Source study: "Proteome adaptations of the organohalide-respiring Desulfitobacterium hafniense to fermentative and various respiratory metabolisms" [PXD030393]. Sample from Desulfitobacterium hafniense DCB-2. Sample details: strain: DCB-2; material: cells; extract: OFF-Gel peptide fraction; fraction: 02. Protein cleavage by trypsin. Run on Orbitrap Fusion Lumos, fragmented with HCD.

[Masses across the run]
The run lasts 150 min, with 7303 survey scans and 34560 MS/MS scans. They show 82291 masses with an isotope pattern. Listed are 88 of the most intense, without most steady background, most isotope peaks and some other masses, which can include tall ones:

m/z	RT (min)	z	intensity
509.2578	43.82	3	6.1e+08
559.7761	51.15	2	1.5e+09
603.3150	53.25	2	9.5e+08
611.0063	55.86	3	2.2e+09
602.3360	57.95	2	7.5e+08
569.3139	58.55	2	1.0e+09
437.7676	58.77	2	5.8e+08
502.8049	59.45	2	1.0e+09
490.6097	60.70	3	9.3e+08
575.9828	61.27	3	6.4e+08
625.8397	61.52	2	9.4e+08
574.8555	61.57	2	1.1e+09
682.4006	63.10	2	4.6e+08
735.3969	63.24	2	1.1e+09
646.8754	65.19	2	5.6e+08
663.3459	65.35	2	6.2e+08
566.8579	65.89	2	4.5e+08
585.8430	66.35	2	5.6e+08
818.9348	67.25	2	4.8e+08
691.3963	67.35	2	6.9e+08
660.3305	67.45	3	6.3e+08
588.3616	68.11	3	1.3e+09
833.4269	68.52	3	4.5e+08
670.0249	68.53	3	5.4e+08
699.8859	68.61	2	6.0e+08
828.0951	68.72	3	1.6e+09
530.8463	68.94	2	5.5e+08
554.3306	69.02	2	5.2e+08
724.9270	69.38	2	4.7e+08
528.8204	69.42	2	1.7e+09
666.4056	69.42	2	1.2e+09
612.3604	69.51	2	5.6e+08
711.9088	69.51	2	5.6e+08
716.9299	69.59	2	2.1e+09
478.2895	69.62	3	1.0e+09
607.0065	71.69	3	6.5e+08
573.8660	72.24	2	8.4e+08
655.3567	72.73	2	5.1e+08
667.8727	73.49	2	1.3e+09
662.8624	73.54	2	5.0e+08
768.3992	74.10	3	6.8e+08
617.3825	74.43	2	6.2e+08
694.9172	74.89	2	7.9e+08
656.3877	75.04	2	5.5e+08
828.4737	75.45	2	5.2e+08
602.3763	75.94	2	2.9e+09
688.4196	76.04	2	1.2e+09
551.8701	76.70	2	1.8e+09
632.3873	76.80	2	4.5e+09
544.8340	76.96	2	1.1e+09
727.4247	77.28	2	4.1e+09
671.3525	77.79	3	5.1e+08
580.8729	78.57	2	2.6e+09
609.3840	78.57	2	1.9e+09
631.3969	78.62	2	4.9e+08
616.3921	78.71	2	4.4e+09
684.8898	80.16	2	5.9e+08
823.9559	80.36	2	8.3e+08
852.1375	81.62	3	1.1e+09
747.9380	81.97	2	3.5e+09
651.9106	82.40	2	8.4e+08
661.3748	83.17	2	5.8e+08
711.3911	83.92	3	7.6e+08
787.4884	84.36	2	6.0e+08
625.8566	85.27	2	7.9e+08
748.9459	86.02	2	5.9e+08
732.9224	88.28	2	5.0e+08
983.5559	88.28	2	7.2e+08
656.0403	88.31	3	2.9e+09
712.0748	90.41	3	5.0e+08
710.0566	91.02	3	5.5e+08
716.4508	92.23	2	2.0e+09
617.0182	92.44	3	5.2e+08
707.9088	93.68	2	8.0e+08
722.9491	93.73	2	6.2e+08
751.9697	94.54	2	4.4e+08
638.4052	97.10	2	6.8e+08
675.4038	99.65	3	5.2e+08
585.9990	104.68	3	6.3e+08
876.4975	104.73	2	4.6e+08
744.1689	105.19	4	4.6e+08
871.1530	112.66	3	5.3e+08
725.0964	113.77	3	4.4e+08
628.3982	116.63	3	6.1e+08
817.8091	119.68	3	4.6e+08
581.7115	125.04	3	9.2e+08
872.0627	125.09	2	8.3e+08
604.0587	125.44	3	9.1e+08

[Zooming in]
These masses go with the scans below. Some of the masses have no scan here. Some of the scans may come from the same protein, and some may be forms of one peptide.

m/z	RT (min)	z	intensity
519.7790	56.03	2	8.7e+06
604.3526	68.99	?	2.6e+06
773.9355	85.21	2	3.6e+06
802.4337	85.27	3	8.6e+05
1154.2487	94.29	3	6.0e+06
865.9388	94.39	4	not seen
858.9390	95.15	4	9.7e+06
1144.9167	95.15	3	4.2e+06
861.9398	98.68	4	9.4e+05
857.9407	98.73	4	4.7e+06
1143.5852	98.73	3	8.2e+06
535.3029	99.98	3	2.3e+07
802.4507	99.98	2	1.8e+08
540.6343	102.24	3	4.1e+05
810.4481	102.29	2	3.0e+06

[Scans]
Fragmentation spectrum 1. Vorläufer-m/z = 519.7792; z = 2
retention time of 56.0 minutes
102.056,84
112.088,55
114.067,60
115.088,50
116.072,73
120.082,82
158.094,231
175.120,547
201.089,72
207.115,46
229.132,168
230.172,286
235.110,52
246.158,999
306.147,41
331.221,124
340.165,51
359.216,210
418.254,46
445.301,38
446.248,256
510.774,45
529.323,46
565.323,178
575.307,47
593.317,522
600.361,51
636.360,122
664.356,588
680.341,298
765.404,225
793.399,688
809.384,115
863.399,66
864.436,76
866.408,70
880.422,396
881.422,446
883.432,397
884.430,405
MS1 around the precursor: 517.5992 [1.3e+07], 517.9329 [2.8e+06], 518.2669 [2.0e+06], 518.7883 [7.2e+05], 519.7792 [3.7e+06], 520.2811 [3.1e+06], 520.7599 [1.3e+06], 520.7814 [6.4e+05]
Shortlist:
#1 [+229.1629]-ESFAEAR - secure, 98%
Protein: 2-hydroxyglutaryl-CoA dehydratase D-component (Dhaf_3912, B8FSD9)
Peak labels: [(175.120, "y1"), (246.158, "y2"), (680.341, "y6"), (359.216, "b1"), (446.248, "b2"), (593.317, "b3"), (664.356, "b4"), (793.399, "b5"), (864.436, "b6"), (158.094, "y1-NH3"), (229.132, "y2-NH3"), (575.307, "b3-H2O"), (331.221, "a1"), (418.254, "a2"), (565.323, "a3"), (636.360, "a4"), (765.404, "a5"), (510.774, "prec-H2O²⁺"), (201.089, "internal AE"), (207.115, "internal SF-CO"), (235.110, "internal SF"), (306.147, "internal SFA"), (102.056, "immonium E"), (112.088, "immonium R-NH3"), (120.082, "immonium F"), (230.172, "tag ion")]

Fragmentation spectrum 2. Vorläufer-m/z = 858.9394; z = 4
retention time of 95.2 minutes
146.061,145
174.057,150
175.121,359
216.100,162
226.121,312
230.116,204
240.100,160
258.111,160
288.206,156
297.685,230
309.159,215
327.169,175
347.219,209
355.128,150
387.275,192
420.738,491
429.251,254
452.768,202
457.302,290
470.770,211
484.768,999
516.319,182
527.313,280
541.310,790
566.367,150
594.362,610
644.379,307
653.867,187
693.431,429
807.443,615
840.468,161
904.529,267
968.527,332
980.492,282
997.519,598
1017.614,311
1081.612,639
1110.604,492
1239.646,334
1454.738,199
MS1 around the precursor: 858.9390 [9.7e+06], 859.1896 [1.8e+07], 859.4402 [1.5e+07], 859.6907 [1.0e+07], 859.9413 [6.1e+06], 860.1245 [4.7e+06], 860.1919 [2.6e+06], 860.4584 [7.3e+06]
Shortlist:
#1 [+229.1629]-NLHVM[+15.9949]QLPQTQQDEASQELW[+3.9949]YQEVLR - probable, 90%
Protein: 2-hydroxyglutaryl-CoA dehydratase D-component (Dhaf_3912, B8FSD9)
Peak labels: [(175.121, "y1"), (288.206, "y2"), (387.275, "y3"), (516.319, "y4"), (644.379, "y5"), (807.443, "y6"), (997.519, "y7"), (1110.604, "y8"), (1239.646, "y9"), (1454.738, "y11"), (457.302, "b2"), (594.362, "b3"), (297.685, "b3²⁺"), (693.431, "b4"), (347.219, "b4²⁺"), (840.468, "b5"), (420.738, "b5²⁺"), (968.527, "b6"), (484.768, "b6²⁺"), (1081.612, "b7"), (541.310, "b7²⁺"), (653.867, "b9²⁺"), (980.492, "y7-NH3"), (904.529, "b6-CH4SO"), (1017.614, "b7-CH4SO"), (566.367, "a3"), (216.100, "internal SQ"), (226.121, "internal PQ"), (230.116, "internal QT"), (240.100, "internal QE-H2O"), (258.111, "internal QE"), (309.159, "internal PQT-H2O"), (327.169, "internal PQT")]

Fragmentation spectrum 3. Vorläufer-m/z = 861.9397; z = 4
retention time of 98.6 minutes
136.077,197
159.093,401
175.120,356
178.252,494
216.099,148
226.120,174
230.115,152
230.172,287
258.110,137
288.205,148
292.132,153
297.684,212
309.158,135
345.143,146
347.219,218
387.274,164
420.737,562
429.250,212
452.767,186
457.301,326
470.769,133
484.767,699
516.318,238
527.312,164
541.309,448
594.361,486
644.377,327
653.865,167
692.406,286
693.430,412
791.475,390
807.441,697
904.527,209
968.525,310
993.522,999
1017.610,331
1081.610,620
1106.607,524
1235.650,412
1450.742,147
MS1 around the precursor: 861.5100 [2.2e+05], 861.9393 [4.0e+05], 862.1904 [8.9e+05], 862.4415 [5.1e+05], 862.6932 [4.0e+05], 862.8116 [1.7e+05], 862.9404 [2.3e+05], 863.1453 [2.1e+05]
Against scan 2, this peptide measures about 12.00 Da heavier. The peaks in common include that scan's b4, b4²⁺, y1, y2, y3, y4, y5 and y6.
Shortlist:
#1 [+229.1629]-NLHVM[+31.9898]QLPQTQQDEASQELWYQEVLR - favoured, 80%
Protein: 2-hydroxyglutaryl-CoA dehydratase D-component (Dhaf_3912, B8FSD9), if the peptide is right
Peak labels: [(175.120, "y1"), (288.205, "y2"), (387.274, "y3"), (516.318, "y4"), (644.377, "y5"), (807.441, "y6"), (993.522, "y7"), (1106.607, "y8"), (1235.650, "y9"), (1450.742, "y11"), (457.301, "b2"), (594.361, "b3"), (297.684, "b3²⁺"), (693.430, "b4"), (347.219, "b4²⁺"), (216.099, "internal SQ"), (226.120, "internal PQ"), (230.115, "internal QT"), (258.110, "internal QE"), (292.132, "internal YQ"), (345.143, "internal SQE"), (136.077, "immonium Y"), (159.093, "immonium W"), (230.172, "tag ion")]

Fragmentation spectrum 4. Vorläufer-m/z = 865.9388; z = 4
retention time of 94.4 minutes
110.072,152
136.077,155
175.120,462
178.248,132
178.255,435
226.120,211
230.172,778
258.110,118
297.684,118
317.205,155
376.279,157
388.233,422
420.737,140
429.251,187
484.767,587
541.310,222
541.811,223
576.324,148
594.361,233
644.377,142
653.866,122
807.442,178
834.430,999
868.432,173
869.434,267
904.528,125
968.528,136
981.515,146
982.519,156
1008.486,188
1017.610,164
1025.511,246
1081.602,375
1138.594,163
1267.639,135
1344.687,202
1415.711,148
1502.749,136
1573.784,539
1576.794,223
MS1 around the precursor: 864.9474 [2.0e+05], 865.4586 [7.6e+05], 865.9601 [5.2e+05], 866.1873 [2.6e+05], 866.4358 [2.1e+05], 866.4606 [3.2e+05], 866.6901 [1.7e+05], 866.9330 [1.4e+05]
Shortlist:
#1 [+229.1629]-NLHVM[+15.9949]QLPQTQQDEASQELW[+31.9898]YQEVLR - uncertain, 40%
Protein: 2-hydroxyglutaryl-CoA dehydratase D-component (Dhaf_3912, B8FSD9), if the peptide is right
Peak labels: [(175.120, "y1"), (644.377, "y5"), (807.442, "y6"), (1025.511, "y7"), (1138.594, "y8"), (1267.639, "y9"), (594.361, "b3"), (297.684, "b3²⁺"), (420.737, "b5²⁺"), (968.528, "b6"), (484.767, "b6²⁺"), (1081.602, "b7"), (541.310, "b7²⁺"), (653.866, "b9²⁺"), (1008.486, "y7-NH3"), (904.528, "b6-CH4SO"), (1017.610, "b7-CH4SO"), (110.072, "immonium H"), (136.077, "immonium Y"), (230.172, "tag ion"), (541.811, "b7²⁺ M+1")]

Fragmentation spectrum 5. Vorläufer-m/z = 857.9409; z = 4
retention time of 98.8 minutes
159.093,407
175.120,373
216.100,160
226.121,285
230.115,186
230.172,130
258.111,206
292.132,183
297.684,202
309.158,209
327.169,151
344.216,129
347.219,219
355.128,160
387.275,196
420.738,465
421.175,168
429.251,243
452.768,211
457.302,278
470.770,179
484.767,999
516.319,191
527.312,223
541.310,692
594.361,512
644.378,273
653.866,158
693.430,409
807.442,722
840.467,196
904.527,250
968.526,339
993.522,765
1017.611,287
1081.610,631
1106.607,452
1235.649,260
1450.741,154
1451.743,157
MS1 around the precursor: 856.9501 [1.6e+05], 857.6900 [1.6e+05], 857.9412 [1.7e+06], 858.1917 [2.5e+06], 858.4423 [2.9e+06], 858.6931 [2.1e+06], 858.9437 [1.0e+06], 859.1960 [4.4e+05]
Relative to scan 2, the neutral mass is about 3.99 Da lighter. Recurring here: scan 2's b7, b7²⁺, b9²⁺, y1, y3, y4, y5 and y6. Moved by the same mass: that scan's y7 to 993.522, y8 to 1106.607, y9 to 1235.649, y11 to 1450.741.
Shortlist:
#1 [+229.1629]-NLHVM[+15.9949]QLPQTQQDEASQELWYQEVLR - secure, 99%
Protein: 2-hydroxyglutaryl-CoA dehydratase D-component (Dhaf_3912, B8FSD9)
Peak labels: [(175.120, "y1"), (387.275, "y3"), (516.319, "y4"), (644.378, "y5"), (807.442, "y6"), (993.522, "y7"), (1106.607, "y8"), (1235.649, "y9"), (1450.741, "y11"), (344.216, "b1"), (457.302, "b2"), (594.361, "b3"), (297.684, "b3²⁺"), (693.430, "b4"), (347.219, "b4²⁺"), (840.467, "b5"), (420.738, "b5²⁺"), (968.526, "b6"), (484.767, "b6²⁺"), (1081.610, "b7"), (541.310, "b7²⁺"), (653.866, "b9²⁺"), (904.527, "b6-CH4SO"), (1017.611, "b7-CH4SO"), (216.100, "internal SQ"), (226.121, "internal PQ"), (230.115, "internal QT"), (258.111, "internal QE"), (292.132, "internal YQ"), (309.158, "internal PQT-H2O"), (327.169, "internal PQT"), (421.175, "internal YQE"), (159.093, "immonium W"), (230.172, "tag ion"), (1451.743, "y11 M+1")]

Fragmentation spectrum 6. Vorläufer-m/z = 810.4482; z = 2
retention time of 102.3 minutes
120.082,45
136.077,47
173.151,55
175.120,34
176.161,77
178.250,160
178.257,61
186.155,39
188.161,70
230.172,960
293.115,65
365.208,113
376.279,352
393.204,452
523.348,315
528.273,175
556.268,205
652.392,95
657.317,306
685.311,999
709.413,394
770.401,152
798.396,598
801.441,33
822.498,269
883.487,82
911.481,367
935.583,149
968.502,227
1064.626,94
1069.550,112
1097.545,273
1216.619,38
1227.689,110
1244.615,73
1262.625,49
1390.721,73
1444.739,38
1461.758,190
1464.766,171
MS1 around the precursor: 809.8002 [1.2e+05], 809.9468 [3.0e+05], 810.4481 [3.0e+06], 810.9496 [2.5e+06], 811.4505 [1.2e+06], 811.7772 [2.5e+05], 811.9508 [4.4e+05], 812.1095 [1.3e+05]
Shortlist:
#1 [+229.1629]-M[+31.9898]YELLGEFK[+229.1629] - probable, 90%
Protein: 2-hydroxyglutaryl-CoA dehydratase D-component (Dhaf_3912, B8FSD9)
Peak labels: [(376.279, "y1"), (523.348, "y2"), (652.392, "y3"), (709.413, "y4"), (822.498, "y5"), (935.583, "y6"), (1064.626, "y7"), (1227.689, "y8"), (393.204, "b1"), (556.268, "b2"), (685.311, "b3"), (798.396, "b4"), (911.481, "b5"), (968.502, "b6"), (1097.545, "b7"), (1244.615, "b8"), (365.208, "a1"), (528.273, "a2"), (657.317, "a3"), (770.401, "a4"), (883.487, "a5"), (1069.550, "a7"), (1216.619, "a8"), (801.441, "prec-H2O²⁺"), (293.115, "internal YE"), (120.082, "immonium F"), (136.077, "immonium Y"), (230.172, "tag ion")]

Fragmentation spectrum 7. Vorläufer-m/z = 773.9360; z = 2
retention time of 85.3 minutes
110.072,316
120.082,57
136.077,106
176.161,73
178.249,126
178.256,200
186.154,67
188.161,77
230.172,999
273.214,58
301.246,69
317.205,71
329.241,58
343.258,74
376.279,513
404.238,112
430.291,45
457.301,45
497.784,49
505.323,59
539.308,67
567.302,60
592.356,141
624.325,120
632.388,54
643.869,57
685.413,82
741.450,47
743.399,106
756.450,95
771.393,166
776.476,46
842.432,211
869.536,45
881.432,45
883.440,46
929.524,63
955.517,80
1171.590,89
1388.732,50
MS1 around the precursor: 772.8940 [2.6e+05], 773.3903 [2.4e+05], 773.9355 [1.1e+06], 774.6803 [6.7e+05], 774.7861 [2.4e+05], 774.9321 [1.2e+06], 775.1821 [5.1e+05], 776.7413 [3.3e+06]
Shortlist:
#1 [+229.1629]-SSYGFAITDK[+229.1629] - secure, 99%
Protein: 2-hydroxyglutaryl-CoA dehydratase D-component (Dhaf_3912, B8FSD9)
Peak labels: [(376.279, "y1"), (592.356, "y3"), (776.476, "y5"), (317.205, "b1"), (404.238, "b2"), (567.302, "b3"), (624.325, "b4"), (771.393, "b5"), (842.432, "b6"), (955.517, "b7"), (1171.590, "b9"), (539.308, "a3"), (743.399, "a5"), (120.082, "immonium F"), (136.077, "immonium Y"), (230.172, "tag ion")]

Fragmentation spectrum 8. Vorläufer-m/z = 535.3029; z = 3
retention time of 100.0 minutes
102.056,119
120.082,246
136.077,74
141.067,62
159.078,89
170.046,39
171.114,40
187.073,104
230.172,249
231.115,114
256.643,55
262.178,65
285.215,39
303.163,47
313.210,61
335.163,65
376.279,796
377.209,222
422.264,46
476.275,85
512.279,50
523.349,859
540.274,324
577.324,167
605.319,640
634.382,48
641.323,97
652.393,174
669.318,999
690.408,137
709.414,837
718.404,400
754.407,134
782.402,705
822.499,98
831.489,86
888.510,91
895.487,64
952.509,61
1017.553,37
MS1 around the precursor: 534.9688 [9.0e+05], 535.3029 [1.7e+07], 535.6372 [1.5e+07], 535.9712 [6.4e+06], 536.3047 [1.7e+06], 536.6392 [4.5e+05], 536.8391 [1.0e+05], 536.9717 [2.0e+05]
Compared with scan 6, this peptide measures about 15.99 Da lighter. Recurring here: scan 6's y1, y2, y3, y4 and y5. Shifted by that mass: that scan's b1 to 377.209, b2 to 540.274, b3 to 669.318, b4 to 782.402, b5 to 895.487.
Shortlist:
#1 [+229.1629]-M[+15.9949]YELLGEFK[+229.1629] - secure, 99%
Protein: 2-hydroxyglutaryl-CoA dehydratase D-component (Dhaf_3912, B8FSD9)
Peak labels: [(376.279, "y1"), (523.349, "y2"), (262.178, "y2²⁺"), (652.393, "y3"), (709.414, "y4"), (822.499, "y5"), (377.209, "b1"), (540.274, "b2"), (669.318, "b3"), (782.402, "b4"), (895.487, "b5"), (952.509, "b6"), (634.382, "y3-H2O"), (476.275, "b2-CH4SO"), (605.319, "b3-CH4SO"), (718.404, "b4-CH4SO"), (831.489, "b5-CH4SO"), (888.510, "b6-CH4SO"), (1017.553, "b7-CH4SO"), (512.279, "a2"), (641.323, "a3"), (754.407, "a4"), (159.078, "internal GE-CO"), (171.114, "internal LG"), (187.073, "internal GE"), (102.056, "immonium E"), (120.082, "immonium F"), (136.077, "immonium Y"), (230.172, "tag ion")]

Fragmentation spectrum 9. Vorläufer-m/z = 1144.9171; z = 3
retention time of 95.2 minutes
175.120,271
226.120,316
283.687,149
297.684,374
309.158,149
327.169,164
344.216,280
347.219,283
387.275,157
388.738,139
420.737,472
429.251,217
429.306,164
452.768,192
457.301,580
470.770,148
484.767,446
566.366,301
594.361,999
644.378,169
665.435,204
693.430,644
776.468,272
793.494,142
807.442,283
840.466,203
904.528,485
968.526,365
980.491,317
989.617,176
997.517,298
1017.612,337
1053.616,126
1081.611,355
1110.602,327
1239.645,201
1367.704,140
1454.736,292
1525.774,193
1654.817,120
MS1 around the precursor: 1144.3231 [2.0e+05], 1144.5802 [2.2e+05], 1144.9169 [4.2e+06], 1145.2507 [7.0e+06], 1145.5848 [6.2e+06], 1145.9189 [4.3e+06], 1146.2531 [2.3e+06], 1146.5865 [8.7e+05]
Same neutral mass as scan 2, at another charge and at about the same time. Shared peaks include that scan's y1, y3, y5, y6, y7, y8, y9 and y11.
Shortlist:
#1 [+229.1629]-NLHVM[+15.9949]QLPQTQQDEASQELW[+3.9949]YQEVLR - probable, 90%
Protein: 2-hydroxyglutaryl-CoA dehydratase D-component (Dhaf_3912, B8FSD9)
Peak labels: [(175.120, "y1"), (387.275, "y3"), (644.378, "y5"), (807.442, "y6"), (997.517, "y7"), (1110.602, "y8"), (1239.645, "y9"), (1367.704, "y10"), (1454.736, "y11"), (1525.774, "y12"), (1654.817, "y13"), (344.216, "b1"), (457.301, "b2"), (594.361, "b3"), (297.684, "b3²⁺"), (693.430, "b4"), (347.219, "b4²⁺"), (840.466, "b5"), (420.737, "b5²⁺"), (968.526, "b6"), (484.767, "b6²⁺"), (1081.611, "b7"), (980.491, "y7-NH3"), (776.468, "b5-CH4SO"), (904.528, "b6-CH4SO"), (1017.612, "b7-CH4SO"), (429.306, "a2"), (566.366, "a3"), (665.435, "a4"), (1053.616, "a7"), (226.120, "internal PQ"), (309.158, "internal PQT-H2O"), (327.169, "internal PQT")]

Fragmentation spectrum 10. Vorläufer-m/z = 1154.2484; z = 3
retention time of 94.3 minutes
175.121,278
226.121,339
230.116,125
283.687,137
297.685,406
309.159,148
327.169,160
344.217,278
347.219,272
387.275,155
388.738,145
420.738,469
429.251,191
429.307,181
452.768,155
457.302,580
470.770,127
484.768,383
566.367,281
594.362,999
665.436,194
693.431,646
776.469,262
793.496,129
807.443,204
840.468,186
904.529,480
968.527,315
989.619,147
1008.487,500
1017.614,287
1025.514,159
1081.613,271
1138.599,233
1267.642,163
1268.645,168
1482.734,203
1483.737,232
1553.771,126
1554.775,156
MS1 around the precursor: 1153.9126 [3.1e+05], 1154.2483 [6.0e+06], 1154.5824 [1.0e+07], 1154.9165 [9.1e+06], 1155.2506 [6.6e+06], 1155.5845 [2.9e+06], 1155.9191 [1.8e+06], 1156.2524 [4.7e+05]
Compared with scan 5, this peptide measures about 31.99 Da heavier. Recurring here: scan 5's b5, b5²⁺, b6, b6²⁺, b7, y1, y3 and y6. Shifted by that mass: that scan's y7 to 1025.514, y8 to 1138.599, y9 to 1267.642, y11 to 1482.734.
Shortlist:
#1 [+229.1629]-NLHVM[+15.9949]QLPQTQQDEASQELW[+31.9898]YQEVLR - probable, 90%
Protein: 2-hydroxyglutaryl-CoA dehydratase D-component (Dhaf_3912, B8FSD9)
Peak labels: [(175.121, "y1"), (387.275, "y3"), (807.443, "y6"), (1025.514, "y7"), (1138.599, "y8"), (1267.642, "y9"), (1482.734, "y11"), (1553.771, "y12"), (344.217, "b1"), (457.302, "b2"), (594.362, "b3"), (297.685, "b3²⁺"), (693.431, "b4"), (347.219, "b4²⁺"), (840.468, "b5"), (420.738, "b5²⁺"), (968.527, "b6"), (484.768, "b6²⁺"), (1081.613, "b7"), (1008.487, "y7-NH3"), (776.469, "b5-CH4SO"), (904.529, "b6-CH4SO"), (1017.614, "b7-CH4SO"), (429.307, "a2"), (566.367, "a3"), (665.436, "a4"), (226.121, "internal PQ"), (230.116, "internal QT"), (309.159, "internal PQT-H2O"), (327.169, "internal PQT"), (1268.645, "y9 M+1"), (1483.737, "y11 M+1"), (1554.775, "y12 M+1")]

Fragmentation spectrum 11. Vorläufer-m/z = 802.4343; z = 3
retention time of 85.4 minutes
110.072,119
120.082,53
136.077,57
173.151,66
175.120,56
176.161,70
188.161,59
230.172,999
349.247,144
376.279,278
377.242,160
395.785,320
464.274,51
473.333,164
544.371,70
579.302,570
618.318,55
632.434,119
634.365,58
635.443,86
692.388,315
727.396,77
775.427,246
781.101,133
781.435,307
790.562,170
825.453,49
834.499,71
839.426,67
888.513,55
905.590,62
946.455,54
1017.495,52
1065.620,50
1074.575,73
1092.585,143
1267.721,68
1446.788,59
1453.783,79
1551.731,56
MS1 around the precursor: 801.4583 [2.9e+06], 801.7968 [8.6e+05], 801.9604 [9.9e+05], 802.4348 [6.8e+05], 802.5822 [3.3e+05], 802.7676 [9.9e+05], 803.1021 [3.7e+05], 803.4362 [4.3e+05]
Shortlist:
#1 [+229.1629]-FSDLM[+15.9949]IGETTC[+57.0215]DGK[+229.1629]K[+229.1629] - secure, 99%
Protein: 2-hydroxyglutaryl-CoA dehydratase D-component (Dhaf_3912, B8FSD9)
Peak labels: [(376.279, "y1"), (790.562, "y3"), (395.785, "y3²⁺"), (905.590, "y4"), (1065.620, "y5"), (1267.721, "y7"), (634.365, "y7²⁺"), (1453.783, "y9"), (727.396, "y9²⁺"), (377.242, "b1"), (464.274, "b2"), (579.302, "b3"), (692.388, "b4"), (839.426, "b5"), (775.427, "y10-NH3²⁺"), (888.513, "b6-CH4SO"), (1074.575, "b8-CH4SO"), (1551.731, "b12-CH4SO"), (349.247, "a1"), (781.101, "prec-CH4SO³⁺"), (120.082, "immonium F"), (230.172, "tag ion"), (781.435, "prec-CH4SO³⁺ M+1")]

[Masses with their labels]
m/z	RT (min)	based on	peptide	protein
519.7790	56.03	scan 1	[+229.1629]-ESFAEAR	2-hydroxyglutaryl-CoA dehydratase D-component (B8FSD9)
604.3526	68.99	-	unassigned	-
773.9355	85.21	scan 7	[+229.1629]-SSYGFAITDK[+229.1629]	2-hydroxyglutaryl-CoA dehydratase D-component (B8FSD9)
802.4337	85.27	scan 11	[+229.1629]-FSDLM[+15.9949]IGETTC[+57.0215]DGK[+229.1629]K[+229.1629]	2-hydroxyglutaryl-CoA dehydratase D-component (B8FSD9)
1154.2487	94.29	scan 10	[+229.1629]-NLHVM[+15.9949]QLPQTQQDEASQELW[+31.9898]YQEVLR	2-hydroxyglutaryl-CoA dehydratase D-component (B8FSD9)
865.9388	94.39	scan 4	[+229.1629]-NLHVM[+15.9949]QLPQTQQDEASQELW[+31.9898]YQEVLR (only a guess)	2-hydroxyglutaryl-CoA dehydratase D-component (B8FSD9), if the peptide is right
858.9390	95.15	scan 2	[+229.1629]-NLHVM[+15.9949]QLPQTQQDEASQELW[+3.9949]YQEVLR	2-hydroxyglutaryl-CoA dehydratase D-component (B8FSD9)
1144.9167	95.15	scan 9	[+229.1629]-NLHVM[+15.9949]QLPQTQQDEASQELW[+3.9949]YQEVLR	2-hydroxyglutaryl-CoA dehydratase D-component (B8FSD9)
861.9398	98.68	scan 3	[+229.1629]-NLHVM[+31.9898]QLPQTQQDEASQELWYQEVLR (uncertain)	2-hydroxyglutaryl-CoA dehydratase D-component (B8FSD9), if the peptide is right
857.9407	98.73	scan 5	[+229.1629]-NLHVM[+15.9949]QLPQTQQDEASQELWYQEVLR	2-hydroxyglutaryl-CoA dehydratase D-component (B8FSD9)
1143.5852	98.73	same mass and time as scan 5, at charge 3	[+229.1629]-NLHVM[+15.9949]QLPQTQQDEASQELWYQEVLR	2-hydroxyglutaryl-CoA dehydratase D-component (B8FSD9)
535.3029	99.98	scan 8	[+229.1629]-M[+15.9949]YELLGEFK[+229.1629]	2-hydroxyglutaryl-CoA dehydratase D-component (B8FSD9)
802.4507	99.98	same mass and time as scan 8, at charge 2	[+229.1629]-M[+15.9949]YELLGEFK[+229.1629]	2-hydroxyglutaryl-CoA dehydratase D-component (B8FSD9)
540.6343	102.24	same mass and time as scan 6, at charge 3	[+229.1629]-M[+31.9898]YELLGEFK[+229.1629]	2-hydroxyglutaryl-CoA dehydratase D-component (B8FSD9)
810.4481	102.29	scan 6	[+229.1629]-M[+31.9898]YELLGEFK[+229.1629]	2-hydroxyglutaryl-CoA dehydratase D-component (B8FSD9)

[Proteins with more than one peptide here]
- Scans 1, 2, 5, 6, 7, 8, 9, 10 and 11: 5 peptides of 2-hydroxyglutaryl-CoA dehydratase D-component (Dhaf_3912, B8FSD9). These scans cover residues 11-17, 82-91, 97-111 and 113-147 of its 384 residues. Scans 3 and 4 may belong here too.